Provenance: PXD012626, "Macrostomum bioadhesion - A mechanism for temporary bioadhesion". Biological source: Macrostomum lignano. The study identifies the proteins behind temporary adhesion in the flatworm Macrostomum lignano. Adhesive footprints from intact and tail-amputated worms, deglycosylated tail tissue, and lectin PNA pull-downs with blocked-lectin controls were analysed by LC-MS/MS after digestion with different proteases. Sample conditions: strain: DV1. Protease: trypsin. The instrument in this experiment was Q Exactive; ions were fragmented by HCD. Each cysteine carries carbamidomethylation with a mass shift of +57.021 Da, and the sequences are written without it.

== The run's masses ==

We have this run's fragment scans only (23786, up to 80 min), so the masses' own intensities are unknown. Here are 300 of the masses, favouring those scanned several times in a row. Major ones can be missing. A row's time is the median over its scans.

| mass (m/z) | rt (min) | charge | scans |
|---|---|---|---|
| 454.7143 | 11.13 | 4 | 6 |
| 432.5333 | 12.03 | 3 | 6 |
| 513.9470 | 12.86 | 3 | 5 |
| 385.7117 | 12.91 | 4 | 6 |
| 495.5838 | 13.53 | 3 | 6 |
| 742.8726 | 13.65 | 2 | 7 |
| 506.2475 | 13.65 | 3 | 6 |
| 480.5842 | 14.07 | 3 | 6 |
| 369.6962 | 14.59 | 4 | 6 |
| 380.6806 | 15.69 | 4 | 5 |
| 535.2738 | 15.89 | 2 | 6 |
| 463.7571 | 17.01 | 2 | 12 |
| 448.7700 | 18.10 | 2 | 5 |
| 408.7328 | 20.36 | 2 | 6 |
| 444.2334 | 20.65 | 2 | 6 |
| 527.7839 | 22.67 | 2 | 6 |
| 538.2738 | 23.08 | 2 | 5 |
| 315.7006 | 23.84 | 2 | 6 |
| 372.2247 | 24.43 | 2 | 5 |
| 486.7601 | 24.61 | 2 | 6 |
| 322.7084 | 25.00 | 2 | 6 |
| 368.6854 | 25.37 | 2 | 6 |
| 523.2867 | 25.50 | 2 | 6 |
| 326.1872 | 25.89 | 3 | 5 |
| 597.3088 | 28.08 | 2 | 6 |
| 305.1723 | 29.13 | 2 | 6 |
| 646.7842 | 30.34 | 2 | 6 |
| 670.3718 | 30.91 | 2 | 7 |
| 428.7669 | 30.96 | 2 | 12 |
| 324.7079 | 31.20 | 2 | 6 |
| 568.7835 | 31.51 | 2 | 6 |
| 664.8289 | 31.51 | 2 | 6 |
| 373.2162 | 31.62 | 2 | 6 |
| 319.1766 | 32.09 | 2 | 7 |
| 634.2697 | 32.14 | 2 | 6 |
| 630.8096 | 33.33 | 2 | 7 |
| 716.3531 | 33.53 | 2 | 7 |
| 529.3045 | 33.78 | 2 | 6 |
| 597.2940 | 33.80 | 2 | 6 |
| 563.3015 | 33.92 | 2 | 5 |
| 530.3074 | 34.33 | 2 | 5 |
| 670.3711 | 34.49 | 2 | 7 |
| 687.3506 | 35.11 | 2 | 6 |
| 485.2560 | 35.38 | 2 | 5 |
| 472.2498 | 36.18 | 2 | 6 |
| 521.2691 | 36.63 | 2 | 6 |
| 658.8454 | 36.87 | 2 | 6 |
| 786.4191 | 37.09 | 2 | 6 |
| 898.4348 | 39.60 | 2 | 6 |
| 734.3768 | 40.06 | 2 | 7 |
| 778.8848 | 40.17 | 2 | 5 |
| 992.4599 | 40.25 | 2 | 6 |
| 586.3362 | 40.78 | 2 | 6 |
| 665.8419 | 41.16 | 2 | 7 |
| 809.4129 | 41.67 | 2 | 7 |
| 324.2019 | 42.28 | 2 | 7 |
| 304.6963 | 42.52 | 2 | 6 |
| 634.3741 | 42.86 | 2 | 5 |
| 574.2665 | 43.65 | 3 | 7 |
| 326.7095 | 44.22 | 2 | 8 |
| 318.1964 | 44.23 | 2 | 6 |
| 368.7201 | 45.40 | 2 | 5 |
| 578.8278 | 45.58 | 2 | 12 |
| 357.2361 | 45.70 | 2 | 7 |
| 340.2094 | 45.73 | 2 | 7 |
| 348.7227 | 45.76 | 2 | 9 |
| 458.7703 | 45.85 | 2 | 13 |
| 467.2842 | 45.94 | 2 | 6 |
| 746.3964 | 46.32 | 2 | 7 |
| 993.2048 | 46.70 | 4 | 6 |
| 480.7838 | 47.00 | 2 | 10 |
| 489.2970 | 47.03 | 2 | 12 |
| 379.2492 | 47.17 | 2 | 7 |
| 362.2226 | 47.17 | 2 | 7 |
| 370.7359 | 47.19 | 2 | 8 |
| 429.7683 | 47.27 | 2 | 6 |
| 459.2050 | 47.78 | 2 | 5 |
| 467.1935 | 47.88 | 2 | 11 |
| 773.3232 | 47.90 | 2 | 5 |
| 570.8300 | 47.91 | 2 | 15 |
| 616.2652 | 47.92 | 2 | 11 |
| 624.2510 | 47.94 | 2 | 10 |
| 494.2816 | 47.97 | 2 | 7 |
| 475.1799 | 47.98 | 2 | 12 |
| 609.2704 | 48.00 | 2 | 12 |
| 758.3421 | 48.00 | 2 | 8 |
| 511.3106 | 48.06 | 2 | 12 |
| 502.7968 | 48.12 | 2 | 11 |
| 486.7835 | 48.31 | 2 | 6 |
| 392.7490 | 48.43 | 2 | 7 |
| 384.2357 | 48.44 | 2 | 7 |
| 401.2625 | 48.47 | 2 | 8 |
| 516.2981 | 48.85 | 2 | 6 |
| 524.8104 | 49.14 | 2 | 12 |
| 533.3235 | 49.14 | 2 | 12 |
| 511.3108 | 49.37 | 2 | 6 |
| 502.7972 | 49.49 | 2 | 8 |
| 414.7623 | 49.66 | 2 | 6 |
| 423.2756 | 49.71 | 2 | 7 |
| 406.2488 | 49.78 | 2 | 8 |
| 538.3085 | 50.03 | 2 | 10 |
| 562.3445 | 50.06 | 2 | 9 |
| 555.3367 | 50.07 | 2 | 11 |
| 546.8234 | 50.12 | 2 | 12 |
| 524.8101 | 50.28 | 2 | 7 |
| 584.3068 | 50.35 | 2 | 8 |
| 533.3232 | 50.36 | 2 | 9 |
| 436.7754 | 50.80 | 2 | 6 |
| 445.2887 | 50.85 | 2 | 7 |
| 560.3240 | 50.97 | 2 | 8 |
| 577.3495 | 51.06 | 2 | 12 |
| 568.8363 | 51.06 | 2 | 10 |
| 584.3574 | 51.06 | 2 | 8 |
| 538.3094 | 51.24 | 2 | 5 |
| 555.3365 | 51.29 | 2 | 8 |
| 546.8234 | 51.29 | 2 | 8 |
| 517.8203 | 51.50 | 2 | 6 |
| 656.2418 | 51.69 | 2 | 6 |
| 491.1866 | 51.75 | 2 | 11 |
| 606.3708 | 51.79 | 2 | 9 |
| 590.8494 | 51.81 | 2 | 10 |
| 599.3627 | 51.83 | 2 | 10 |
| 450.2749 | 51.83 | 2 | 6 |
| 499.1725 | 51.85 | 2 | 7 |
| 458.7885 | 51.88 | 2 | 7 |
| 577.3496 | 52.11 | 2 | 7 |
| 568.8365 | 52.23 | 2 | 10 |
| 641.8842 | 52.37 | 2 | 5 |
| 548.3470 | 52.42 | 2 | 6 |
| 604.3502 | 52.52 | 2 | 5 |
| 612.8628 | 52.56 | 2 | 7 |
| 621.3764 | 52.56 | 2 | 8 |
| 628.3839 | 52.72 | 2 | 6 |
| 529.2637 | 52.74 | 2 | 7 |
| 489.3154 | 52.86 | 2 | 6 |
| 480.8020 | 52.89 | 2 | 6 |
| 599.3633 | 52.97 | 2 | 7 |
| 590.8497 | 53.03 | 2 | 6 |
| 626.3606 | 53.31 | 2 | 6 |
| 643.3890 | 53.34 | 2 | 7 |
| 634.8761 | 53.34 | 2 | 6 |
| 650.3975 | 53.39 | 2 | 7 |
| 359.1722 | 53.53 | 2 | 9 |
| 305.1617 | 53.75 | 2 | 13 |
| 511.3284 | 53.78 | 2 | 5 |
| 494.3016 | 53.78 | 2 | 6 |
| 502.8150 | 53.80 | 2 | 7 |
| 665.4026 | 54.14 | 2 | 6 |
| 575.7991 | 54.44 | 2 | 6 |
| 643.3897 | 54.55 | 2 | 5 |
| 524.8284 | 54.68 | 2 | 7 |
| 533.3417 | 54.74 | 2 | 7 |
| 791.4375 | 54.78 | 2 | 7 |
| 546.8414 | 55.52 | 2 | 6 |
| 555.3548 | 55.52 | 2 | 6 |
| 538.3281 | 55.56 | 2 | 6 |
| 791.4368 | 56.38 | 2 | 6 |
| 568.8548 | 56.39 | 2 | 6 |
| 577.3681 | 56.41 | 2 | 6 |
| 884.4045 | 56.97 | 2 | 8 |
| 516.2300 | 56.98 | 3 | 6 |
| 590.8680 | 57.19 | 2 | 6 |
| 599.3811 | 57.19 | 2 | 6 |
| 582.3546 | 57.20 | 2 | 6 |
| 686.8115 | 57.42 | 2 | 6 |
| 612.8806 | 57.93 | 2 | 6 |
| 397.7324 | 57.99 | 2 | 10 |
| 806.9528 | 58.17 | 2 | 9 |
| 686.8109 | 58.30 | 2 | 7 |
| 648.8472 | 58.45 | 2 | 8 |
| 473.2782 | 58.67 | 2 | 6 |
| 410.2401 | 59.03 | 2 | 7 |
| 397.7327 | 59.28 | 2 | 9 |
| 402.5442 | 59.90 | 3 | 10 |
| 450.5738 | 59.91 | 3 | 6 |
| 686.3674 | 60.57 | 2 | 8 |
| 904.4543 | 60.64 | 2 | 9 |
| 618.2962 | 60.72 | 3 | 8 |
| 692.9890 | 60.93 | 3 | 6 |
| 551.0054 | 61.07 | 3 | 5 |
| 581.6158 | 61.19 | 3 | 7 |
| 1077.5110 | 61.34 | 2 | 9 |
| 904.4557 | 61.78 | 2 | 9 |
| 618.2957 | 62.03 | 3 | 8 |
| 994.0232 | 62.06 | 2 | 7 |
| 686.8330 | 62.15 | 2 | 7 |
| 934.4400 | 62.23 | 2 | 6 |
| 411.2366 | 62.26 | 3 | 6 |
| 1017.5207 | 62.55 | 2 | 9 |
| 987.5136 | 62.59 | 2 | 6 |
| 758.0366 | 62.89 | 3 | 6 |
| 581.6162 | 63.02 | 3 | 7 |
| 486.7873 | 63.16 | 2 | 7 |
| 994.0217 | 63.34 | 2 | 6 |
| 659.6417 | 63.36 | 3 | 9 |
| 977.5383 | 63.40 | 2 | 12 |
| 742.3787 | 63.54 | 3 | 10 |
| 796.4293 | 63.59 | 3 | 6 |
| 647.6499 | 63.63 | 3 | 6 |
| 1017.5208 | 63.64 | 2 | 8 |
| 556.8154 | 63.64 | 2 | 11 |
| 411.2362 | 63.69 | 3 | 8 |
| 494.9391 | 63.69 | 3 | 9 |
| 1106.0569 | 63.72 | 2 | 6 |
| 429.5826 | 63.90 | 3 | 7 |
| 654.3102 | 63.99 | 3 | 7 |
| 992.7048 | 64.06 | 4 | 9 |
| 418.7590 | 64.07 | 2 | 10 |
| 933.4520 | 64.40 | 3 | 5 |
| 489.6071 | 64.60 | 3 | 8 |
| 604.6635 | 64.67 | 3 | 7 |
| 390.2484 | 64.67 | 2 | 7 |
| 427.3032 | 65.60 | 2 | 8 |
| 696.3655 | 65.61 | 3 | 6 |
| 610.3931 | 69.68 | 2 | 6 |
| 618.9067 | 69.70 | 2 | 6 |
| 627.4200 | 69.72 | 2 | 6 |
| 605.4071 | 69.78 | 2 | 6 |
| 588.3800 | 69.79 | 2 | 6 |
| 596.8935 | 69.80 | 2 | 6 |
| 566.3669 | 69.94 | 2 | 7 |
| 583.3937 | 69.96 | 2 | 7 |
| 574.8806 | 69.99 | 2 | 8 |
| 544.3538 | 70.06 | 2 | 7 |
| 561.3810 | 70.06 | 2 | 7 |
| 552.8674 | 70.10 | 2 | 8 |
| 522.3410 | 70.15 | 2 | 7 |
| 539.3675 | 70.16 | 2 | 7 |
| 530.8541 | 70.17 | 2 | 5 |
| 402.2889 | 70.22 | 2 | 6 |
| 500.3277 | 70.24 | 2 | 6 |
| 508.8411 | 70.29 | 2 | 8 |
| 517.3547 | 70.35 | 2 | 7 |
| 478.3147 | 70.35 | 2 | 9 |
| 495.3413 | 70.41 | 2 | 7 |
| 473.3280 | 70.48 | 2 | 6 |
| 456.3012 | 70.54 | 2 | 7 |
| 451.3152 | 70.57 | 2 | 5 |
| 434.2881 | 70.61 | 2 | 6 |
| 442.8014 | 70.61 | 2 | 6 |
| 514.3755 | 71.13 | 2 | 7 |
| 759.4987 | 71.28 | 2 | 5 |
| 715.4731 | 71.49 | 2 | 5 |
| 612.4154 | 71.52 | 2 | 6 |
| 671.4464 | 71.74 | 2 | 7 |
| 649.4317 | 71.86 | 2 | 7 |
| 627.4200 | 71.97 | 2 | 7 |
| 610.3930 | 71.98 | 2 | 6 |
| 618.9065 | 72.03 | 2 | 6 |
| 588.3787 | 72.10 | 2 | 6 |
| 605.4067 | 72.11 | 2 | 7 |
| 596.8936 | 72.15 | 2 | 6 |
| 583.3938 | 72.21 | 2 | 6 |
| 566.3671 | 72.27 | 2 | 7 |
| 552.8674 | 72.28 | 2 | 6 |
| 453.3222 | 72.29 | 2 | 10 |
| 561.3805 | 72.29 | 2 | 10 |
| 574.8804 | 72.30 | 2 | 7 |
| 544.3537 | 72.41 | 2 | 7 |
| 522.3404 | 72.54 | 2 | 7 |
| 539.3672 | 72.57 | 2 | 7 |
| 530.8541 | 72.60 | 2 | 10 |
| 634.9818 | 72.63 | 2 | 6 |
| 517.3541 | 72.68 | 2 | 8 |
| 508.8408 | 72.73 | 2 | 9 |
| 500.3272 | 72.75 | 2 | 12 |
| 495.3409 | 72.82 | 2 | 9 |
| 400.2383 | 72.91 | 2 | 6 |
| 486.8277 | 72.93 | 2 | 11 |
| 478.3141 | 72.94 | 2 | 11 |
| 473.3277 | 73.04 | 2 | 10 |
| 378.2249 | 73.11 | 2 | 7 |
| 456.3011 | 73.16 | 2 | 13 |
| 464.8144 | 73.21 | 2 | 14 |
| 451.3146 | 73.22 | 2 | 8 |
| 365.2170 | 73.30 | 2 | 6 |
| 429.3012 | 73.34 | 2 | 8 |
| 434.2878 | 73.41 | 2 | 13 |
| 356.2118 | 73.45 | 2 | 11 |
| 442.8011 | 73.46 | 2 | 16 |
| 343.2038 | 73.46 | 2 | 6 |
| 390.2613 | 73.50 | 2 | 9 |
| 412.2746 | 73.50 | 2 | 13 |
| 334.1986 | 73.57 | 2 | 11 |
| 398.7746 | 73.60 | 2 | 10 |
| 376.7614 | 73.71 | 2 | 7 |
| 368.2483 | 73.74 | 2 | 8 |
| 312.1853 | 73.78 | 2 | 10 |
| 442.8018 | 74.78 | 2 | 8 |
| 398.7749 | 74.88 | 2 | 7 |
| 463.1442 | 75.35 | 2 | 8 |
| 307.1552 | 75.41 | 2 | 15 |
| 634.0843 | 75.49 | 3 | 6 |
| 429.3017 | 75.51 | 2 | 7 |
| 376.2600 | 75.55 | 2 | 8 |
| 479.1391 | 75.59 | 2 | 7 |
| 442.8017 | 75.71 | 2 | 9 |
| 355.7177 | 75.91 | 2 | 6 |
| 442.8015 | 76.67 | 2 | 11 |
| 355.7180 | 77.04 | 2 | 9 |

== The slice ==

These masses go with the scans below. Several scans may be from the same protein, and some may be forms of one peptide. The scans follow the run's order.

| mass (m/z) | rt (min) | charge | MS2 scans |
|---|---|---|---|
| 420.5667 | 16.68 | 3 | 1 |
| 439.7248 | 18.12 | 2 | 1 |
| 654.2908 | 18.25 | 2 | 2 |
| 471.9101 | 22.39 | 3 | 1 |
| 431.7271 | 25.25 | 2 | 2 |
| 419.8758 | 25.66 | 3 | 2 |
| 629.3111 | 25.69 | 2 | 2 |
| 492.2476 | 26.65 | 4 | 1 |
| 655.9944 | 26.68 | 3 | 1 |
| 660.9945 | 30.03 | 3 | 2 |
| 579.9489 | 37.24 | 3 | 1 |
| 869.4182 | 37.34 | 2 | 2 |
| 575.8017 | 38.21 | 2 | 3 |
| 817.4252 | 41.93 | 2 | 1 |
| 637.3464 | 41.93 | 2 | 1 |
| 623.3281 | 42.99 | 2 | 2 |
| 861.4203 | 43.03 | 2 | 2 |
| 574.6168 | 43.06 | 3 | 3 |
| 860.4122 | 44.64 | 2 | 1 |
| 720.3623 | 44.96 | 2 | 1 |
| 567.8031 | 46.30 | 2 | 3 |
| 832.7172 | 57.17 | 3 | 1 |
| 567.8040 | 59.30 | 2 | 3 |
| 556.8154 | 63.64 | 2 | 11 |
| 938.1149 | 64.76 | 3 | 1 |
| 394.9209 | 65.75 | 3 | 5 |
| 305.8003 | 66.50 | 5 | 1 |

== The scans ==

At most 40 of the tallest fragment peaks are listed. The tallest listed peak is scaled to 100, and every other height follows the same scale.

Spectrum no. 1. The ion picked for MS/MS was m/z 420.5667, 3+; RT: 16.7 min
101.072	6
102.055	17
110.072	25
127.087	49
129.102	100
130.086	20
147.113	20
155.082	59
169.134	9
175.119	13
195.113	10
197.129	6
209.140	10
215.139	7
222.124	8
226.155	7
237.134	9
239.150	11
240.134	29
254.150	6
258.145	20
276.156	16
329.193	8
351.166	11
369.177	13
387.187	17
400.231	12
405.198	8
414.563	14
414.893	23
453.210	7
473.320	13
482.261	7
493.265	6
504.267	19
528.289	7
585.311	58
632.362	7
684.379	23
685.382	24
Best match: QKELEKVEEK - likely, 80%; alternatively QKELSGIEVEK - unlikely, 15%
The evidence is split between these peptides.
From: Uncharacterized protein (BOX15_Mlig004696g1, A0A267FFK5), if the peptide is right
Labelled peaks for the leading candidate: 147.113 -> y1; 276.156 -> y2; 405.198 -> y3; 504.267 -> y4; 632.362 -> y5; 129.102 -> y1-H2O; 130.086 -> y1-NH3; 258.145 -> y2-H2O; 387.187 -> y3-H2O; 493.265 -> y8-H2O 2+; 239.150 -> b2-H2O; 240.134 -> b2-NH3; 369.177 -> b3-NH3; 482.261 -> b4-NH3; 101.072 -> a1; 414.563 -> precursor-H2O 3+; 414.893 -> precursor-NH3 3+; 102.055 -> immonium E

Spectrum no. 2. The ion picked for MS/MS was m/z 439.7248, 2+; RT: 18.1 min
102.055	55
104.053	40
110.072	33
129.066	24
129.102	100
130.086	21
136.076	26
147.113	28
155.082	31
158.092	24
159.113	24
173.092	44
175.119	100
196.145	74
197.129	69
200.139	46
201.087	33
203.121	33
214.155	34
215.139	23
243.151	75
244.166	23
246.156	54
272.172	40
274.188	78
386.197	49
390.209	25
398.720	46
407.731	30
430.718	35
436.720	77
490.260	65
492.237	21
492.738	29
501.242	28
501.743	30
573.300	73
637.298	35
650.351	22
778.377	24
Best match: QLM(+15.99)SEVR - likely, 70%; alternatively QIM(+15.99)SEVR - unlikely, 25%
Mass alone cannot separate the I and L versions.
From: EF-hand domain-containing protein (BOX15_Mlig027993g1, A0A267H2Z4)
Labelled peaks for the leading candidate: 175.119 -> y1; 274.188 -> y2; 490.260 -> y4; 637.298 -> y5; 158.092 -> y1-NH3; 386.197 -> y3-NH3; 573.300 -> y5-CH4SO; 214.155 -> a2; 430.718 -> precursor-H2O 2+; 102.055 -> immonium E; 104.053 -> immonium M

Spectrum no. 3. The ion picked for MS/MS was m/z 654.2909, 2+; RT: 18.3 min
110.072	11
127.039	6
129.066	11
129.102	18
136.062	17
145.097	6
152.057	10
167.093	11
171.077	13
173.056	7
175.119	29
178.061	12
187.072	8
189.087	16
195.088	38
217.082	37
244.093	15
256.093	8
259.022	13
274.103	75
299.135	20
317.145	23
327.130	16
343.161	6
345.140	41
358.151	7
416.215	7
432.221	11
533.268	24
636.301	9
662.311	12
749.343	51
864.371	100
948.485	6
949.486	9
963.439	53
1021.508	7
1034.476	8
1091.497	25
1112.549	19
Best match: TDGAVDSETGAER - confident, 99%
From: VWFD domain-containing protein (A0A1I8JE62)
Labelled peaks: 175.119 -> y1; 432.221 -> y4; 533.268 -> y5; 662.311 -> y6; 749.343 -> y7; 864.371 -> y8; 963.439 -> y9; 1034.476 -> y10; 1091.497 -> y11; 217.082 -> b2; 274.103 -> b3; 345.140 -> b4; 256.093 -> b3-H2O; 327.130 -> b4-H2O; 189.087 -> a2; 317.145 -> a4; 129.066 -> int. GA; 173.056 -> int. DG; 244.093 -> int. DGA; 343.161 -> int. DGAV

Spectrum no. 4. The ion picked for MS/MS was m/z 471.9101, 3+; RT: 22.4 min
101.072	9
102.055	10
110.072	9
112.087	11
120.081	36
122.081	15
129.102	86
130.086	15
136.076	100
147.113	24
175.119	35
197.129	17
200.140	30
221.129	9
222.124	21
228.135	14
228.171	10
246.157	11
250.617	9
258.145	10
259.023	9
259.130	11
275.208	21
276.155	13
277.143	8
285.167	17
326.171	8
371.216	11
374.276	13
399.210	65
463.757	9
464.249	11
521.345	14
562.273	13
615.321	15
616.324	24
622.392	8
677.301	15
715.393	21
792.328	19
Best match: RQNYDDTFVKK - confident, 99%
From: EF-hand domain-containing protein (BOX15_Mlig027993g1, A0A267H2Z4)
Labelled peaks: 147.113 -> y1; 275.208 -> y2; 374.276 -> y3; 521.345 -> y4; 622.392 -> y5; 285.167 -> b2; 399.210 -> b3; 562.273 -> b4; 677.301 -> b5; 792.328 -> b6; 129.102 -> y1-H2O; 130.086 -> y1-NH3; 371.216 -> a3; 228.171 -> int. VK; 101.072 -> immonium Q; 112.087 -> immonium R-NH3; 120.081 -> immonium F; 136.076 -> immonium Y

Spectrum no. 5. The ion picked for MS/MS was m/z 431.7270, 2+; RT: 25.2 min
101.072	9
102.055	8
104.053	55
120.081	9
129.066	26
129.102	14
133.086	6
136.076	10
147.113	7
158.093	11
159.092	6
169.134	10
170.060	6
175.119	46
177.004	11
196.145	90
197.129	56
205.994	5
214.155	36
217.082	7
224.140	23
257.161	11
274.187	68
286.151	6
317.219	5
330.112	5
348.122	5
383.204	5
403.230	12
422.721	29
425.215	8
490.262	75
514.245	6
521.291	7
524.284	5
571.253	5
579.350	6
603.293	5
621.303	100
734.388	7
Best match: QLMSEVR - likely, 70%; alternatively QIMSEVR - unlikely, 25%
Mass alone cannot separate the I and L versions.
From: EF-hand domain-containing protein (BOX15_Mlig027993g1, A0A267H2Z4)
Labelled peaks for the leading candidate: 175.119 -> y1; 274.187 -> y2; 403.230 -> y3; 490.262 -> y4; 621.303 -> y5; 734.388 -> y6; 158.093 -> y1-NH3; 257.161 -> y2-NH3; 603.293 -> y5-H2O; 224.140 -> b2-H2O; 571.253 -> b5-H2O; 101.072 -> a1; 214.155 -> a2; 422.721 -> precursor-H2O 2+; 217.082 -> int. SE; 330.112 -> int. MSE-H2O; 348.122 -> int. MSE; 102.055 -> immonium E; 104.053 -> immonium M

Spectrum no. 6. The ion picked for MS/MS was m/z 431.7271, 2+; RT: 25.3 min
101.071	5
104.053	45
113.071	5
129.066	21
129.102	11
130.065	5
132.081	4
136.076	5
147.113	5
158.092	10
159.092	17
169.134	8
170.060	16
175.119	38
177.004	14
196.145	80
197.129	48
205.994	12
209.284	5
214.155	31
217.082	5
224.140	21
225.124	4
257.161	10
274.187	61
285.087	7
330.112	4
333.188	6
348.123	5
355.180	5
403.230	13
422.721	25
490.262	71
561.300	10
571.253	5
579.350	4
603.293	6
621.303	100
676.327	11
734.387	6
Best match: QLMSEVR - likely, 70%; alternatively QIMSEVR - unlikely, 25%
Mass alone cannot separate the I and L versions.
From: EF-hand domain-containing protein (BOX15_Mlig027993g1, A0A267H2Z4)
Labelled peaks for the leading candidate: 175.119 -> y1; 274.187 -> y2; 403.230 -> y3; 490.262 -> y4; 621.303 -> y5; 734.387 -> y6; 158.092 -> y1-NH3; 257.161 -> y2-NH3; 603.293 -> y5-H2O; 224.140 -> b2-H2O; 225.124 -> b2-NH3; 355.180 -> b3-H2O; 571.253 -> b5-H2O; 101.071 -> a1; 214.155 -> a2; 422.721 -> precursor-H2O 2+; 217.082 -> int. SE; 330.112 -> int. MSE-H2O; 348.123 -> int. MSE; 104.053 -> immonium M

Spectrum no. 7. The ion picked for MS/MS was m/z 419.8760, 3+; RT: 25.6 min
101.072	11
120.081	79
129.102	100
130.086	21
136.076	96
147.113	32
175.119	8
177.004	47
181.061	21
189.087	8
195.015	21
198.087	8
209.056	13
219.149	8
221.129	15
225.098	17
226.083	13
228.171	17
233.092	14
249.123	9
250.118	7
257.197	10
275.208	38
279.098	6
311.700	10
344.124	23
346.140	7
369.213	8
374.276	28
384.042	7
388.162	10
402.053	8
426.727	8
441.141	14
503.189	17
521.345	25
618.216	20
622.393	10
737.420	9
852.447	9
Against scan 4, this peptide measures about 156.10 Da lighter. The peaks in common include scan 4's y1, y2, y3, y4 and y5.
Best match: QNYDDTFVKK - confident, 99%
From: EF-hand domain-containing protein (BOX15_Mlig027993g1, A0A267H2Z4)
Labelled peaks: 147.113 -> y1; 275.208 -> y2; 374.276 -> y3; 521.345 -> y4; 622.393 -> y5; 311.700 -> y5 2+; 737.420 -> y6; 369.213 -> y6 2+; 852.447 -> y7; 426.727 -> y7 2+; 129.102 -> y1-H2O; 130.086 -> y1-NH3; 257.197 -> y2-H2O; 225.098 -> b2-H2O; 226.083 -> b2-NH3; 388.162 -> b3-H2O; 503.189 -> b4-H2O; 618.216 -> b5-H2O; 101.072 -> a1; 221.129 -> int. TF-CO; 228.171 -> int. VK; 249.123 -> int. TF; 279.098 -> int. YD; 120.081 -> immonium F; 136.076 -> immonium Y

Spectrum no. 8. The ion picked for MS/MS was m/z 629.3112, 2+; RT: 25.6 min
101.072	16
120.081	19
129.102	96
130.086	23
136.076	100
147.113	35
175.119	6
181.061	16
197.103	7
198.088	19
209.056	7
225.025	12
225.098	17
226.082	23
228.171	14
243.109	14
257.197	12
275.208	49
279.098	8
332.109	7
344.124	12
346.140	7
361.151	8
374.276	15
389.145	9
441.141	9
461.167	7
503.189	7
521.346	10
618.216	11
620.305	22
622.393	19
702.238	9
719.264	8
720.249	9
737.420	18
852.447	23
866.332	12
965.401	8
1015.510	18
The same neutral mass as scan 7, at another charge and at about the same time. The peaks in common include that scan's y1, y2, y3, y4, y5, y6 and y7.
Best match: QNYDDTFVKK - confident, 99%
From: EF-hand domain-containing protein (BOX15_Mlig027993g1, A0A267H2Z4)
Labelled peaks: 147.113 -> y1; 275.208 -> y2; 374.276 -> y3; 521.346 -> y4; 622.393 -> y5; 737.420 -> y6; 852.447 -> y7; 1015.510 -> y8; 243.109 -> b2; 129.102 -> y1-H2O; 130.086 -> y1-NH3; 257.197 -> y2-H2O; 225.098 -> b2-H2O; 226.082 -> b2-NH3; 389.145 -> b3-NH3; 503.189 -> b4-H2O; 618.216 -> b5-H2O; 719.264 -> b6-H2O; 720.249 -> b6-NH3; 866.332 -> b7-H2O; 965.401 -> b8-H2O; 101.072 -> a1; 620.305 -> precursor-H2O 2+; 228.171 -> int. VK; 279.098 -> int. YD; 332.109 -> int. DDT; 120.081 -> immonium F; 136.076 -> immonium Y

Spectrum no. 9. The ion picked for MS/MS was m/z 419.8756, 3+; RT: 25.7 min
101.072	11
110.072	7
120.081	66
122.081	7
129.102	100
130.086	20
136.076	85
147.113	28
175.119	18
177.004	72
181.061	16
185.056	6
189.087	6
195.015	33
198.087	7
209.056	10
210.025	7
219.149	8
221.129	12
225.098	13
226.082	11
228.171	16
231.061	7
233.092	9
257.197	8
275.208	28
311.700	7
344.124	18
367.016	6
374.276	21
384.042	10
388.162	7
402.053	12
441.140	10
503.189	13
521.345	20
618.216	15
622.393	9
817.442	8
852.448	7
Same precursor as scan 7 and at about the same time. The peaks in common include scan 7's y1, y2, y3, y4, y5, y5 2+ and y7.
Best match: QNYDDTFVKK - confident, 99%
From: EF-hand domain-containing protein (BOX15_Mlig027993g1, A0A267H2Z4)
Labelled peaks: 147.113 -> y1; 275.208 -> y2; 374.276 -> y3; 521.345 -> y4; 622.393 -> y5; 311.700 -> y5 2+; 852.448 -> y7; 129.102 -> y1-H2O; 130.086 -> y1-NH3; 257.197 -> y2-H2O; 225.098 -> b2-H2O; 226.082 -> b2-NH3; 388.162 -> b3-H2O; 503.189 -> b4-H2O; 618.216 -> b5-H2O; 101.072 -> a1; 228.171 -> int. VK; 231.061 -> int. DD; 120.081 -> immonium F; 136.076 -> immonium Y

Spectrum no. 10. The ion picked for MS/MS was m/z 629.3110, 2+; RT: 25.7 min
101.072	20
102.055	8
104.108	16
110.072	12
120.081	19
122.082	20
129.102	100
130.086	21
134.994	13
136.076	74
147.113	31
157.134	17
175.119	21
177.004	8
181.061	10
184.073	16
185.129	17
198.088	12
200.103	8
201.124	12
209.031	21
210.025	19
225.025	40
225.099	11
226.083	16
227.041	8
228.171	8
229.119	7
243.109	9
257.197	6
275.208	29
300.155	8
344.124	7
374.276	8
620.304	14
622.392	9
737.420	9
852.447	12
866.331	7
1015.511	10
The same precursor as scan 8 and at about the same time. Recurring here: scan 8's b2, y1, y2, y3, y5, y6, y7 and y8.
Best match: QNYDDTFVKK - confident, 99%
From: EF-hand domain-containing protein (BOX15_Mlig027993g1, A0A267H2Z4)
Labelled peaks: 147.113 -> y1; 275.208 -> y2; 374.276 -> y3; 622.392 -> y5; 737.420 -> y6; 852.447 -> y7; 1015.511 -> y8; 243.109 -> b2; 129.102 -> y1-H2O; 130.086 -> y1-NH3; 257.197 -> y2-H2O; 225.099 -> b2-H2O; 226.083 -> b2-NH3; 866.331 -> b7-H2O; 101.072 -> a1; 620.304 -> precursor-H2O 2+; 228.171 -> int. VK; 120.081 -> immonium F; 136.076 -> immonium Y

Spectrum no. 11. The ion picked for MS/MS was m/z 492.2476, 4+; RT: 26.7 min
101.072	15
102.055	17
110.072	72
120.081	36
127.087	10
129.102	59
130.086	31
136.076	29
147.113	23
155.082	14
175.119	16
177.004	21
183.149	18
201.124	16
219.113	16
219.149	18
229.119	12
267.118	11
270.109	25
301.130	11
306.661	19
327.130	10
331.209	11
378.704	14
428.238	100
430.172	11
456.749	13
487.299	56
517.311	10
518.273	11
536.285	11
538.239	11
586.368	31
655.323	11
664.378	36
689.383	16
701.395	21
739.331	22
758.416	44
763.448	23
Best match: KVEYHESDSQVFRVDK - probable, 90%
From: VWFD domain-containing protein (A0A1I8JE62)
Labelled peaks: 147.113 -> y1; 517.311 -> y4; 664.378 -> y5; 763.448 -> y6; 655.323 -> y11 2+; 538.239 -> b9 2+; 129.102 -> y1-H2O; 130.086 -> y1-NH3; 430.172 -> int. EYH; 518.273 -> int. FRVD; 101.072 -> immonium Q; 102.055 -> immonium E; 110.072 -> immonium H; 120.081 -> immonium F; 136.076 -> immonium Y
Likely co-fragmented peptide: AGPGDVGVGVR/2 at m/z 492.27, with 175.119 -> y1; 331.209 -> y3; 487.299 -> y5; 586.368 -> y6; 701.395 -> y7; 758.416 -> y8

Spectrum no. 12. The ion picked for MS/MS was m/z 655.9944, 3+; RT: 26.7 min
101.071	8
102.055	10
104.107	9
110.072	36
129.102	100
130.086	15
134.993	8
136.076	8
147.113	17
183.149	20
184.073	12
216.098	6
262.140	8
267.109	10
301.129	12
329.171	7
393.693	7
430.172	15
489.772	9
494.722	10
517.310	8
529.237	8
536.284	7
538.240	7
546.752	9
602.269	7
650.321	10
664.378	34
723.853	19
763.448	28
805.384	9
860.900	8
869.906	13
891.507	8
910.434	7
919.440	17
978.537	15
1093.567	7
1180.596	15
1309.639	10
Same neutral mass as scan 11, at another charge and at about the same time. Recurring here: that scan's b9 2+, y1, y4, y5 and y6.
Best match: KVEYHESDSQVFRVDK - confident, 99%
From: VWFD domain-containing protein (A0A1I8JE62)
Labelled peaks: 147.113 -> y1; 262.140 -> y2; 517.310 -> y4; 664.378 -> y5; 763.448 -> y6; 891.507 -> y7; 978.537 -> y8; 489.772 -> y8 2+; 1093.567 -> y9; 1180.596 -> y10; 1309.639 -> y11; 723.853 -> y12 2+; 805.384 -> y13 2+; 869.906 -> y14 2+; 919.440 -> y15 2+; 329.171 -> b5 2+; 393.693 -> b6 2+; 494.722 -> b8 2+; 538.240 -> b9 2+; 602.269 -> b10 2+; 910.434 -> b15 2+; 129.102 -> y1-H2O; 130.086 -> y1-NH3; 860.900 -> y14-H2O 2+; 529.237 -> b9-H2O 2+; 650.321 -> precursor-NH3 3+; 216.098 -> int. SQ; 267.109 -> int. HE; 301.129 -> int. YH; 430.172 -> int. EYH; 101.071 -> immonium Q; 102.055 -> immonium E; 110.072 -> immonium H; 136.076 -> immonium Y

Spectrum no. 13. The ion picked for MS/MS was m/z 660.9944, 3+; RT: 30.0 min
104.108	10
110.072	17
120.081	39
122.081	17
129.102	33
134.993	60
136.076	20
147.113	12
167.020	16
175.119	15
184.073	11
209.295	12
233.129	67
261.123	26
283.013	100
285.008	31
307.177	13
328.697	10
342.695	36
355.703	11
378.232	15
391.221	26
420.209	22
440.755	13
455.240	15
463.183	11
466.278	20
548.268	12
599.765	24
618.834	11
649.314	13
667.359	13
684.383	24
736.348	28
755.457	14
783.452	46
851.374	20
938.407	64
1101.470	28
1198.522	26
Best match: KTVHFAVPYSDSTQGSEK - confident, 99%
From: VWFD domain-containing protein (A0A1I8JE62)
Labelled peaks: 147.113 -> y1; 420.209 -> y4; 548.268 -> y5; 649.314 -> y6; 736.348 -> y7; 851.374 -> y8; 938.407 -> y9; 1101.470 -> y10; 1198.522 -> y11; 599.765 -> y11 2+; 466.278 -> b4; 307.177 -> b5 2+; 684.383 -> b6; 342.695 -> b6 2+; 783.452 -> b7; 440.755 -> b8 2+; 129.102 -> y1-H2O; 667.359 -> b6-NH3; 755.457 -> a7; 233.129 -> int. PY-CO; 261.123 -> int. PY; 455.240 -> int. VHFA; 463.183 -> int. PYSD; 110.072 -> immonium H; 120.081 -> immonium F; 136.076 -> immonium Y

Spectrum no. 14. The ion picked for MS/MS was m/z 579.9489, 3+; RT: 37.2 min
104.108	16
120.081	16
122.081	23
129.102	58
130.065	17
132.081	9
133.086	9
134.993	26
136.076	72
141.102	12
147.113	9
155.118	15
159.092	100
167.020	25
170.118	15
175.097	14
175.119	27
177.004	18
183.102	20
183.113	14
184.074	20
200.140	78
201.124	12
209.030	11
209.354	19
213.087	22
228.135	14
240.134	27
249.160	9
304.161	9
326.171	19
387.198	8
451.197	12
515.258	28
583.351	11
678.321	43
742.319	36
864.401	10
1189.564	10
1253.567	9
Best match: NIEKPDLWYQM(+15.99)ER - confident, 99%
From: VWFD domain-containing protein (A0A1I8JE62)
Labelled peaks: 175.119 -> y1; 304.161 -> y2; 451.197 -> y3; 742.319 -> y5; 1253.567 -> y9; 228.135 -> b2; 387.198 -> y3-CH4SO; 515.258 -> y4-CH4SO; 678.321 -> y5-CH4SO; 864.401 -> y6-CH4SO; 1189.564 -> y9-CH4SO; 200.140 -> a2; 326.171 -> int. PDL; 136.076 -> immonium Y; 159.092 -> immonium W

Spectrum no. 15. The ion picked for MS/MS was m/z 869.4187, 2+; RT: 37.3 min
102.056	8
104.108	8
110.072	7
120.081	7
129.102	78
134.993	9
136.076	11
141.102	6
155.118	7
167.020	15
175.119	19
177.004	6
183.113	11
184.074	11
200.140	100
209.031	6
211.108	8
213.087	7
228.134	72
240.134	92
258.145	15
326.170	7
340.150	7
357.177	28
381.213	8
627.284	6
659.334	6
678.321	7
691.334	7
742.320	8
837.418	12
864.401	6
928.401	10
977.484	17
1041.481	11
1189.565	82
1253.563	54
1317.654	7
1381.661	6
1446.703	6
The same neutral mass as scan 14, at another charge and at about the same time. Recurring here: scan 14's b2, y1, y5 and y9.
Best match: NIEKPDLWYQM(+15.99)ER - confident, 99%
From: VWFD domain-containing protein (A0A1I8JE62)
Labelled peaks: 175.119 -> y1; 742.320 -> y5; 928.401 -> y6; 1041.481 -> y7; 1253.563 -> y9; 627.284 -> y9 2+; 1381.661 -> y10; 691.334 -> y10 2+; 228.134 -> b2; 357.177 -> b3; 678.321 -> y5-CH4SO; 864.401 -> y6-CH4SO; 977.484 -> y7-CH4SO; 1189.565 -> y9-CH4SO; 1317.654 -> y10-CH4SO; 659.334 -> y10-CH4SO 2+; 1446.703 -> y11-CH4SO; 211.108 -> b2-NH3; 340.150 -> b3-NH3; 200.140 -> a2; 837.418 -> precursor-CH4SO 2+; 213.087 -> int. PD; 240.134 -> int. EK-H2O; 258.145 -> int. EK; 326.170 -> int. PDL; 102.056 -> immonium E; 136.076 -> immonium Y

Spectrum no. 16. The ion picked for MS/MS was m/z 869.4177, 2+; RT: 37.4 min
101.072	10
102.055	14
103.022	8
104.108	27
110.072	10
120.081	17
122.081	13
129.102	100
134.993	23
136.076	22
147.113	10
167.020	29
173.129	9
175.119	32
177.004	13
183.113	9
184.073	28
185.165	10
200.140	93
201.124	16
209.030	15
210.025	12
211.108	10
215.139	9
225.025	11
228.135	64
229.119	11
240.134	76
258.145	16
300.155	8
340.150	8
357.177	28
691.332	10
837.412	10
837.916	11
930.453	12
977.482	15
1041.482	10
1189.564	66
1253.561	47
Same precursor as scan 15 and at about the same time. Shared peaks include that scan's b2, b3, y1, y7, y9 and y10 2+.
Best match: NIEKPDLWYQM(+15.99)ER - probable, 90%
From: VWFD domain-containing protein (A0A1I8JE62)
Labelled peaks: 175.119 -> y1; 1041.482 -> y7; 1253.561 -> y9; 691.332 -> y10 2+; 228.135 -> b2; 357.177 -> b3; 977.482 -> y7-CH4SO; 1189.564 -> y9-CH4SO; 211.108 -> b2-NH3; 340.150 -> b3-NH3; 200.140 -> a2; 837.412 -> precursor-CH4SO 2+; 101.072 -> immonium Q; 102.055 -> immonium E; 136.076 -> immonium Y; 837.916 -> precursor-CH4SO 2+ iso1

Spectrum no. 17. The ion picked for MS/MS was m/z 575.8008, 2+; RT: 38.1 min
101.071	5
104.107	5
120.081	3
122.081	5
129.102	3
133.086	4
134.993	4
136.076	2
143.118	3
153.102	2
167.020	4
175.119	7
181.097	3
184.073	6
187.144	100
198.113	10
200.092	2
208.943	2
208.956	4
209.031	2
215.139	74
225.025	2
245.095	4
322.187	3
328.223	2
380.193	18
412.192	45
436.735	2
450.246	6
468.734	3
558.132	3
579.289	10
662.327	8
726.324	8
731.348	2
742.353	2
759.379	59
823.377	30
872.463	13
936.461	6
Best match: TLLPM(+15.99)EQFR - confident, 99%
From: VWFD domain-containing protein (A0A1I8JE62)
Labelled peaks: 175.119 -> y1; 322.187 -> y2; 450.246 -> y3; 579.289 -> y4; 726.324 -> y5; 823.377 -> y6; 412.192 -> y6 2+; 936.461 -> y7; 468.734 -> y7 2+; 215.139 -> b2; 328.223 -> b3; 662.327 -> y5-CH4SO; 759.379 -> y6-CH4SO; 380.193 -> y6-CH4SO 2+; 872.463 -> y7-CH4SO; 436.735 -> y7-CH4SO 2+; 187.144 -> a2; 245.095 -> int. PM(+15.99); 101.071 -> immonium Q; 120.081 -> immonium F

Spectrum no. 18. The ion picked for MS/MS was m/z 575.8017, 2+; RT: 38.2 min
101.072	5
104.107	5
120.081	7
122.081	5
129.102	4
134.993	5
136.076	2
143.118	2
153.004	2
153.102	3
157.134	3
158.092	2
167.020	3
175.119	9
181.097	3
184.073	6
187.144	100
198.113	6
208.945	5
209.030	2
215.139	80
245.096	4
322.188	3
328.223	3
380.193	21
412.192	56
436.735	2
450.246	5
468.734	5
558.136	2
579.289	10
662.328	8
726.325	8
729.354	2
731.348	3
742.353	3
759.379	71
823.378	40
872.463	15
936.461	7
The same precursor as scan 17 and at about the same time. The peaks in common include that scan's y2, y3, y4, y5, y6, y6 2+, y7 and y7 2+.
Best match: TLLPM(+15.99)EQFR - confident, 99%
From: VWFD domain-containing protein (A0A1I8JE62)
Labelled peaks: 175.119 -> y1; 322.188 -> y2; 450.246 -> y3; 579.289 -> y4; 726.325 -> y5; 823.378 -> y6; 412.192 -> y6 2+; 936.461 -> y7; 468.734 -> y7 2+; 215.139 -> b2; 328.223 -> b3; 158.092 -> y1-NH3; 662.328 -> y5-CH4SO; 759.379 -> y6-CH4SO; 380.193 -> y6-CH4SO 2+; 872.463 -> y7-CH4SO; 436.735 -> y7-CH4SO 2+; 187.144 -> a2; 245.096 -> int. PM(+15.99); 101.072 -> immonium Q; 120.081 -> immonium F

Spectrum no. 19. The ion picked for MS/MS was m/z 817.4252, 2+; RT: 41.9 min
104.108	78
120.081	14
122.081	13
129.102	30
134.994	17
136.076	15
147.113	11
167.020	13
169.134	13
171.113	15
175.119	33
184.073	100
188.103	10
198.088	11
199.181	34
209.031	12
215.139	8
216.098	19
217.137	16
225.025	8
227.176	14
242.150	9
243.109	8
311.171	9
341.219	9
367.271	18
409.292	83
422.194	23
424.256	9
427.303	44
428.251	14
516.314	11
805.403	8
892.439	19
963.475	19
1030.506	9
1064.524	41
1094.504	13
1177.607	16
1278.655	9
Best match: IGANTLTASSSDLLDR - confident, 99%
From: Prominin (BOX15_Mlig033343g2, A0A267DF24)
Labelled peaks: 175.119 -> y1; 516.314 -> y4; 805.403 -> y7; 892.439 -> y8; 963.475 -> y9; 1064.524 -> y10; 1177.607 -> y11; 1278.655 -> y12; 171.113 -> b2; 242.150 -> b3; 243.109 -> int. GAN

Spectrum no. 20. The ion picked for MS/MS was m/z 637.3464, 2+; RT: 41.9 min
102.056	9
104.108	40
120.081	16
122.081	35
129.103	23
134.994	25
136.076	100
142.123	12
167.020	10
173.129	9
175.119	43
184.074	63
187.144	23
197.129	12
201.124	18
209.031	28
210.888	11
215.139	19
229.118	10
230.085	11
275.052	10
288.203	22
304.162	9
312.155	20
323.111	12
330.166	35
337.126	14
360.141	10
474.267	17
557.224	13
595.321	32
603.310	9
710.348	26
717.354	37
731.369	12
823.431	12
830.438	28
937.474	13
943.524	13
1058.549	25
Best match: LTDLLNEGIER as its M+1 isotope - confident, 99%
From: arginine--tRNA ligase (BOX15_Mlig013072g2, A0A267H2H1)
Labelled peaks: 175.119 -> y1; 304.162 -> y2; 474.267 -> y4; 603.310 -> y5; 717.354 -> y6; 830.438 -> y7; 943.524 -> y8; 1058.549 -> y9; 215.139 -> b2; 330.166 -> b3; 197.129 -> b2-H2O; 312.155 -> b3-H2O; 187.144 -> a2; 102.056 -> immonium E

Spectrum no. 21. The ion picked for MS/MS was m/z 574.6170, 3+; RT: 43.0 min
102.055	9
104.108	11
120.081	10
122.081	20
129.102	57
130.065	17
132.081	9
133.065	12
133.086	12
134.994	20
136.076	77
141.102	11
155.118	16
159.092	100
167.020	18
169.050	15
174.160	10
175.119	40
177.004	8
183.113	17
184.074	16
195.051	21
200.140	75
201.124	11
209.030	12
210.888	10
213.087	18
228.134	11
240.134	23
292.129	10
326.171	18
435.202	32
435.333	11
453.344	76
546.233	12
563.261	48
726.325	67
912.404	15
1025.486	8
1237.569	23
Relative to scan 16, the neutral mass is about 15.99 Da lighter. The peaks in common include that scan's b2 and y1. Moved by the same mass: that scan's y7 to 1025.486, y9 to 1237.569.
Best match: NIEKPDLWYQMER - confident, 99%
From: VWFD domain-containing protein (A0A1I8JE62)
Labelled peaks: 175.119 -> y1; 435.202 -> y3; 563.261 -> y4; 726.325 -> y5; 912.404 -> y6; 1025.486 -> y7; 1237.569 -> y9; 228.134 -> b2; 546.233 -> y4-NH3; 200.140 -> a2; 213.087 -> int. PD; 292.129 -> int. YQ; 326.171 -> int. PDL; 102.055 -> immonium E; 136.076 -> immonium Y; 159.092 -> immonium W

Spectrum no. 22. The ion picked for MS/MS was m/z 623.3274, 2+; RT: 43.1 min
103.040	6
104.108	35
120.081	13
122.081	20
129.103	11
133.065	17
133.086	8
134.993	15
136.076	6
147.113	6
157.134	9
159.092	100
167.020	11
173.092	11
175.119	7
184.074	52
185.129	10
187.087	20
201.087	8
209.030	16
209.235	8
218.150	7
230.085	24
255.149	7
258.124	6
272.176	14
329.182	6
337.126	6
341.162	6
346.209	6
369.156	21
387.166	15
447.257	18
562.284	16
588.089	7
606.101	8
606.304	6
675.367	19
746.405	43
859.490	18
Best match: EAWLAIDTQAK - confident, 99%
From: EF-hand domain-containing protein (BOX15_Mlig027993g1, A0A267H2Z4)
Labelled peaks: 147.113 -> y1; 218.150 -> y2; 346.209 -> y3; 447.257 -> y4; 562.284 -> y5; 675.367 -> y6; 746.405 -> y7; 859.490 -> y8; 201.087 -> b2; 387.166 -> b3; 129.103 -> y1-H2O; 329.182 -> y3-NH3; 369.156 -> b3-H2O; 173.092 -> a2; 157.134 -> int. LA-CO; 185.129 -> int. LA; 258.124 -> int. AW; 159.092 -> immonium W

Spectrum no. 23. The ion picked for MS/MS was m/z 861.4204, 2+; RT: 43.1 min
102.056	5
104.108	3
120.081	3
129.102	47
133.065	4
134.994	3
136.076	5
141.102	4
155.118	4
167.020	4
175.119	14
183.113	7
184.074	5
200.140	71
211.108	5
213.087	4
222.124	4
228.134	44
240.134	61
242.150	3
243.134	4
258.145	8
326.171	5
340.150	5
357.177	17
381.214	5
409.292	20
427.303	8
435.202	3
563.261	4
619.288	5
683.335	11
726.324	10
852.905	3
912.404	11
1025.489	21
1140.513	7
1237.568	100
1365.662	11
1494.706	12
Same neutral mass as scan 21, in a different charge state and at about the same time. Recurring here: scan 21's b2, y1, y3, y4, y5, y6, y7 and y9.
Best match: NIEKPDLWYQMER - confident, 99%
From: VWFD domain-containing protein (A0A1I8JE62)
Labelled peaks: 175.119 -> y1; 435.202 -> y3; 563.261 -> y4; 726.324 -> y5; 912.404 -> y6; 1025.489 -> y7; 1140.513 -> y8; 1237.568 -> y9; 619.288 -> y9 2+; 1365.662 -> y10; 683.335 -> y10 2+; 1494.706 -> y11; 228.134 -> b2; 357.177 -> b3; 211.108 -> b2-NH3; 340.150 -> b3-NH3; 200.140 -> a2; 852.905 -> precursor-NH3 2+; 213.087 -> int. PD; 240.134 -> int. EK-H2O; 243.134 -> int. IE; 258.145 -> int. EK; 326.171 -> int. PDL; 102.056 -> immonium E; 136.076 -> immonium Y

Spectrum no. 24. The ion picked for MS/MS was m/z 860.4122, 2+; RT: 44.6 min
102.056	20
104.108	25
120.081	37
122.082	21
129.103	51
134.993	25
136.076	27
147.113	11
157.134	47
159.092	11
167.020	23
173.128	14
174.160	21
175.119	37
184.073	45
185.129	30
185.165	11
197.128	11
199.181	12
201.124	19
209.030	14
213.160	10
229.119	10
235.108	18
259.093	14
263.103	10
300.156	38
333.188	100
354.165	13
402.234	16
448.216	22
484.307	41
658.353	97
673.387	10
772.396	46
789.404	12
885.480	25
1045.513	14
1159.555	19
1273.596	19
Best match: AIDFNNCLNPIDGTR - confident, 99%
From: VWFD domain-containing protein (A0A1I8JE62)
Labelled peaks: 175.119 -> y1; 333.188 -> y3; 448.216 -> y4; 658.353 -> y6; 772.396 -> y7; 885.480 -> y8; 1045.513 -> y9; 1159.555 -> y10; 1273.596 -> y11; 185.129 -> b2; 300.156 -> b3; 157.134 -> a2; 201.124 -> int. ID-CO; 229.119 -> int. ID; 235.108 -> int. DF-CO; 263.103 -> int. DF; 120.081 -> immonium F

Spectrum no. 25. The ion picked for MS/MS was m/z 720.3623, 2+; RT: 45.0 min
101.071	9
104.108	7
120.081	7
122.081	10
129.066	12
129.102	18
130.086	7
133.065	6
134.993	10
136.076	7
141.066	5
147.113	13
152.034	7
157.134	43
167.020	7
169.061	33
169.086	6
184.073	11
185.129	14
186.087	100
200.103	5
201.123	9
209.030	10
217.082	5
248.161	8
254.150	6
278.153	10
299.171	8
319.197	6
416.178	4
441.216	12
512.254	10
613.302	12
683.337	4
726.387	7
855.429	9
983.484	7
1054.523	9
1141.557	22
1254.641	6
Best match: GQISAQELTAYMK - confident, 99%
From: EF-hand domain-containing protein (BOX15_Mlig027993g1, A0A267H2Z4)
Labelled peaks: 147.113 -> y1; 278.153 -> y2; 441.216 -> y3; 512.254 -> y4; 613.302 -> y5; 726.387 -> y6; 855.429 -> y7; 983.484 -> y8; 1054.523 -> y9; 1141.557 -> y10; 1254.641 -> y11; 186.087 -> b2; 299.171 -> b3; 129.102 -> y1-H2O; 130.086 -> y1-NH3; 683.337 -> y12-NH3 2+; 169.061 -> b2-NH3; 200.103 -> int. AQ; 201.123 -> int. IS; 416.178 -> int. SAQE; 101.071 -> immonium Q; 136.076 -> immonium Y

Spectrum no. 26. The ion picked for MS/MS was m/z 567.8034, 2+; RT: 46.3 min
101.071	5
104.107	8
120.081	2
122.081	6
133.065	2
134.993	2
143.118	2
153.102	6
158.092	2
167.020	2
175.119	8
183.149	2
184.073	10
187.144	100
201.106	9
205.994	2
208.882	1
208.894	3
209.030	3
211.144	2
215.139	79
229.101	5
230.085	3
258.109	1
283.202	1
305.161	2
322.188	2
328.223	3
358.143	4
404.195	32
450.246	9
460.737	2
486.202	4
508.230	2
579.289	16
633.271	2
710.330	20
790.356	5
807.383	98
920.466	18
Compared with scan 17, the neutral mass is about 15.99 Da lighter. Recurring here: that scan's b2, b3, y1, y2, y3 and y4. Shifted by that mass, divided by the ion's charge: that scan's y5 to 710.330, y6 to 807.383, y6 2+ to 404.195, y7 to 920.466, y7 2+ to 460.737.
Best match: TLLPMEQFR - confident, 99%
From: VWFD domain-containing protein (A0A1I8JE62)
Labelled peaks: 175.119 -> y1; 322.188 -> y2; 450.246 -> y3; 579.289 -> y4; 710.330 -> y5; 807.383 -> y6; 404.195 -> y6 2+; 920.466 -> y7; 460.737 -> y7 2+; 215.139 -> b2; 328.223 -> b3; 158.092 -> y1-NH3; 305.161 -> y2-NH3; 790.356 -> y6-NH3; 187.144 -> a2; 183.149 -> int. LP-CO; 201.106 -> int. PM-CO; 211.144 -> int. LP; 229.101 -> int. PM; 258.109 -> int. EQ; 358.143 -> int. PME; 486.202 -> int. PMEQ; 633.271 -> int. PMEQF; 101.071 -> immonium Q; 120.081 -> immonium F

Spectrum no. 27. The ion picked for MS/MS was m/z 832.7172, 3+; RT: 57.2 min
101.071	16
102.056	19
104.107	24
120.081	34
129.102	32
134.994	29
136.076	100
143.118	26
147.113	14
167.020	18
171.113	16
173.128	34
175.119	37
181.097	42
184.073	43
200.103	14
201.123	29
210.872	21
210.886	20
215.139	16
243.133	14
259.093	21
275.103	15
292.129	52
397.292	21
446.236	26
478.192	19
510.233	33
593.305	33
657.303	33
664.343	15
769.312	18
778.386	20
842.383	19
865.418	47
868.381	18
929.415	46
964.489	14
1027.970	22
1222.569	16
Best match: YQYDAQVATGIEEVSNAFSTM(+15.99)R - probable, 90%
From: VWFD domain-containing protein (A0A1I8JE62)
Labelled peaks: 175.119 -> y1; 510.233 -> y4; 657.303 -> y5; 842.383 -> y7; 929.415 -> y8; 292.129 -> b2; 769.312 -> b6; 868.381 -> b7; 446.236 -> y4-CH4SO; 593.305 -> y5-CH4SO; 664.343 -> y6-CH4SO; 778.386 -> y7-CH4SO; 865.418 -> y8-CH4SO; 964.489 -> y9-CH4SO; 1222.569 -> y11-CH4SO; 275.103 -> b2-NH3; 478.192 -> int. QYDA; 101.071 -> immonium Q; 102.056 -> immonium E; 120.081 -> immonium F; 136.076 -> immonium Y

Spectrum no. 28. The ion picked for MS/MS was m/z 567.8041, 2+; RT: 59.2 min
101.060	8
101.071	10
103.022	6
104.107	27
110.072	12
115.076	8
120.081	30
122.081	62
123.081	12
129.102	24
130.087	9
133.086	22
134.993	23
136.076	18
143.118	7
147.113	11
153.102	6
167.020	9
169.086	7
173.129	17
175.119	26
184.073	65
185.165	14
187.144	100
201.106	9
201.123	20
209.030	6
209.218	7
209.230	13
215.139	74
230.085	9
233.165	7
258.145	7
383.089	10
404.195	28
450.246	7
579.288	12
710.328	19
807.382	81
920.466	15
Same precursor as scan 26, but 13 min later. The peaks in common include scan 26's b2, y1, y3, y4, y5, y6, y6 2+ and y7.
Best match: TLLPMEQFR - confident, 99%
From: VWFD domain-containing protein (A0A1I8JE62)
Labelled peaks: 175.119 -> y1; 450.246 -> y3; 579.288 -> y4; 710.328 -> y5; 807.382 -> y6; 404.195 -> y6 2+; 920.466 -> y7; 215.139 -> b2; 187.144 -> a2; 101.071 -> immonium Q; 120.081 -> immonium F

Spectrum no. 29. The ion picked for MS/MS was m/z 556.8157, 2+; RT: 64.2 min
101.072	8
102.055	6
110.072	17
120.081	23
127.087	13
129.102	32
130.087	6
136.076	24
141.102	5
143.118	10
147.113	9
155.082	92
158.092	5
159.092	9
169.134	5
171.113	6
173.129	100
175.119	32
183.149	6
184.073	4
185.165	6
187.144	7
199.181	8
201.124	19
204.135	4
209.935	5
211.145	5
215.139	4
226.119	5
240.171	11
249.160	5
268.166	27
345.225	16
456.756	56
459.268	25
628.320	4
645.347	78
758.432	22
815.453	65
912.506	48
Best match: SLPGIWNGLR - confident, 99%
From: VWFD domain-containing protein (A0A1I8JE62)
Labelled peaks: 175.119 -> y1; 345.225 -> y3; 459.268 -> y4; 645.347 -> y5; 758.432 -> y6; 815.453 -> y7; 912.506 -> y8; 456.756 -> y8 2+; 201.124 -> b2; 158.092 -> y1-NH3; 628.320 -> y5-NH3; 173.129 -> a2; 127.087 -> int. PG-CO; 143.118 -> int. GI-CO; 155.082 -> int. PG; 171.113 -> int. GI; 183.149 -> int. LP-CO; 211.145 -> int. LP; 268.166 -> int. LPG; 159.092 -> immonium W

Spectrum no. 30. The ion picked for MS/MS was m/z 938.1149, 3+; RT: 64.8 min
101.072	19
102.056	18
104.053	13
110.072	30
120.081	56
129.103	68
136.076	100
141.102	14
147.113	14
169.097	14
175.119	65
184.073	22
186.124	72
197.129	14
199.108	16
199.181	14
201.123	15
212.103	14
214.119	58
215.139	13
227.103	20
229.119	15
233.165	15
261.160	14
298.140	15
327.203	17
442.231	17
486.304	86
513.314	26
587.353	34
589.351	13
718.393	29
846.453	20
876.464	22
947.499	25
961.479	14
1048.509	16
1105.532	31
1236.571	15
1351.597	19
Best match: NVIDVSNMAQYLIDMGSDQMTPTIR - confident, 99%
From: VWFD domain-containing protein (A0A1I8JE62)
Labelled peaks: 175.119 -> y1; 486.304 -> y4; 587.353 -> y5; 718.393 -> y6; 846.453 -> y7; 961.479 -> y8; 1048.509 -> y9; 1105.532 -> y10; 1236.571 -> y11; 1351.597 -> y12; 214.119 -> b2; 327.203 -> b3; 442.231 -> b4; 186.124 -> a2; 197.129 -> int. TI-H2O; 199.108 -> int. TP; 201.123 -> int. ID-CO; 215.139 -> int. TI; 229.119 -> int. ID; 101.072 -> immonium Q; 104.053 -> immonium M; 136.076 -> immonium Y

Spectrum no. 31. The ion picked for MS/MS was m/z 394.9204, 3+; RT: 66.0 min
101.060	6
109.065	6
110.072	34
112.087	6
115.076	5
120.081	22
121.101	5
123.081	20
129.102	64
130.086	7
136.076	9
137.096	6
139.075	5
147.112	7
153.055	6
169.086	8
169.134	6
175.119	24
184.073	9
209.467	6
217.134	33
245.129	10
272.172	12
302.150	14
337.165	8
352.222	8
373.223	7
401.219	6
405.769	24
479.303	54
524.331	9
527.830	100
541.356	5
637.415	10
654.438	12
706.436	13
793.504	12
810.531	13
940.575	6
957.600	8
Best match: KPFGVLIRPR - confident, 99%
From: VWFD domain-containing protein (A0A1I8JE62)
Labelled peaks: 175.119 -> y1; 272.172 -> y2; 541.356 -> y4; 654.438 -> y5; 810.531 -> y7; 405.769 -> y7 2+; 957.600 -> y8; 479.303 -> y8 2+; 527.830 -> y9 2+; 352.222 -> y9 3+; 373.223 -> b3; 524.331 -> y4-NH3; 637.415 -> y5-NH3; 793.504 -> y7-NH3; 940.575 -> y8-NH3; 217.134 -> int. PF-CO; 245.129 -> int. PF; 302.150 -> int. PFG; 401.219 -> int. PFGV; 112.087 -> immonium R-NH3; 120.081 -> immonium F

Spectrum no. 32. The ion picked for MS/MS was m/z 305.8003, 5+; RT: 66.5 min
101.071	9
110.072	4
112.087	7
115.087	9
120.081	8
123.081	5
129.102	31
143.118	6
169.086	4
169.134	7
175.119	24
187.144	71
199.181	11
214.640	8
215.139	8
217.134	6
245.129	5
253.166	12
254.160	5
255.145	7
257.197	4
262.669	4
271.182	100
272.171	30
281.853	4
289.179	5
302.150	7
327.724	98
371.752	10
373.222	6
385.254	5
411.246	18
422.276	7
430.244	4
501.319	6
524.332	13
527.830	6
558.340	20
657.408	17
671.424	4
Against scan 31, the neutral mass is about 342.23 Da heavier. The peaks in common include scan 31's y1, y2 and y9 2+.
Best match: TLKKPFGVLIRPR - confident, 99%
From: VWFD domain-containing protein (A0A1I8JE62)
Labelled peaks: 175.119 -> y1; 272.171 -> y2; 214.640 -> y3 2+; 271.182 -> y4 2+; 327.724 -> y5 2+; 527.830 -> y9 2+; 215.139 -> b2; 254.160 -> y2-H2O; 255.145 -> y2-NH3; 411.246 -> y3-NH3; 524.332 -> y4-NH3; 262.669 -> y4-NH3 2+; 187.144 -> a2; 217.134 -> int. PF-CO; 245.129 -> int. PF; 257.197 -> int. KK; 302.150 -> int. PFG; 373.222 -> int. KPF; 430.244 -> int. KPFG; 501.319 -> int. KKPF; 112.087 -> immonium R-NH3; 120.081 -> immonium F

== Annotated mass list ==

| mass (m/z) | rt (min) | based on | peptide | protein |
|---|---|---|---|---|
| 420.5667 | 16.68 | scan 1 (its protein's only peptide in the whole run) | QKELEKVEEK (uncertain) | Uncharacterized protein (A0A267FFK5), if the peptide is right (rests on one peptide) |
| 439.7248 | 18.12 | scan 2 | QLM(+15.99)SEVR (I or L uncertain) | EF-hand domain-containing protein (A0A267H2Z4) |
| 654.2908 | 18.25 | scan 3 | TDGAVDSETGAER | VWFD domain-containing protein (A0A1I8JE62) |
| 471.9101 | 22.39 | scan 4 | RQNYDDTFVKK | EF-hand domain-containing protein (A0A267H2Z4) |
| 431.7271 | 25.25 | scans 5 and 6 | QLMSEVR (I or L uncertain) | EF-hand domain-containing protein (A0A267H2Z4) |
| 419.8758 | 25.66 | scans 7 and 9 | QNYDDTFVKK | EF-hand domain-containing protein (A0A267H2Z4) |
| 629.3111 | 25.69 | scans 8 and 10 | QNYDDTFVKK | EF-hand domain-containing protein (A0A267H2Z4) |
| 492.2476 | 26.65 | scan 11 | KVEYHESDSQVFRVDK | VWFD domain-containing protein (A0A1I8JE62) |
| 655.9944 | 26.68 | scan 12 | KVEYHESDSQVFRVDK | VWFD domain-containing protein (A0A1I8JE62) |
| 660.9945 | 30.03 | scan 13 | KTVHFAVPYSDSTQGSEK | VWFD domain-containing protein (A0A1I8JE62) |
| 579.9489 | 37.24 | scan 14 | NIEKPDLWYQM(+15.99)ER | VWFD domain-containing protein (A0A1I8JE62) |
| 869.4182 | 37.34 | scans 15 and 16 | NIEKPDLWYQM(+15.99)ER | VWFD domain-containing protein (A0A1I8JE62) |
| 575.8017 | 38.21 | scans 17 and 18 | TLLPM(+15.99)EQFR | VWFD domain-containing protein (A0A1I8JE62) |
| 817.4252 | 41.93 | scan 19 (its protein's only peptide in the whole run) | IGANTLTASSSDLLDR | Prominin (A0A267DF24) (rests on one peptide) |
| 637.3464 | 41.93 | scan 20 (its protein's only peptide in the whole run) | LTDLLNEGIER as its M+1 isotope | arginine--tRNA ligase (A0A267H2H1) (rests on one peptide) |
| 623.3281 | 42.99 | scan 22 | EAWLAIDTQAK | EF-hand domain-containing protein (A0A267H2Z4) |
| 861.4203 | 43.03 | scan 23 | NIEKPDLWYQMER | VWFD domain-containing protein (A0A1I8JE62) |
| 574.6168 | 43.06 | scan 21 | NIEKPDLWYQMER | VWFD domain-containing protein (A0A1I8JE62) |
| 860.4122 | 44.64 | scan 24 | AIDFNNCLNPIDGTR | VWFD domain-containing protein (A0A1I8JE62) |
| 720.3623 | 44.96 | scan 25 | GQISAQELTAYMK | EF-hand domain-containing protein (A0A267H2Z4) |
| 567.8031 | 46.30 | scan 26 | TLLPMEQFR | VWFD domain-containing protein (A0A1I8JE62) |
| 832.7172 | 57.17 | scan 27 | YQYDAQVATGIEEVSNAFSTM(+15.99)R | VWFD domain-containing protein (A0A1I8JE62) |
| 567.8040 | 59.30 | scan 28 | TLLPMEQFR | VWFD domain-containing protein (A0A1I8JE62) |
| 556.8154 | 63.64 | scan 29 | SLPGIWNGLR | VWFD domain-containing protein (A0A1I8JE62) |
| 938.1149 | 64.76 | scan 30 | NVIDVSNMAQYLIDMGSDQMTPTIR | VWFD domain-containing protein (A0A1I8JE62) |
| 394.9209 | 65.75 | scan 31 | KPFGVLIRPR | VWFD domain-containing protein (A0A1I8JE62) |
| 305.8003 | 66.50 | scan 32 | TLKKPFGVLIRPR | VWFD domain-containing protein (A0A1I8JE62) |

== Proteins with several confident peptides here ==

- Scans 2, 4, 5, 6, 7, 8, 9, 10, 22 and 25: 5 peptides of EF-hand domain-containing protein (BOX15_Mlig027993g1, A0A267H2Z4). These scans cover residues 6-40 and 68-74 of its 172 residues.
- Scans 3, 11, 12, 13, 14, 15, 16, 17, 18, 21, 23, 24, 26, 27, 28, 29, 30, 31 and 32: 11 peptides of VWFD domain-containing protein (A0A1I8JE62). These scans cover residues 33-54, 63-75, 98-132, 200-240, 253-277 and 282-299 of its 2081 residues.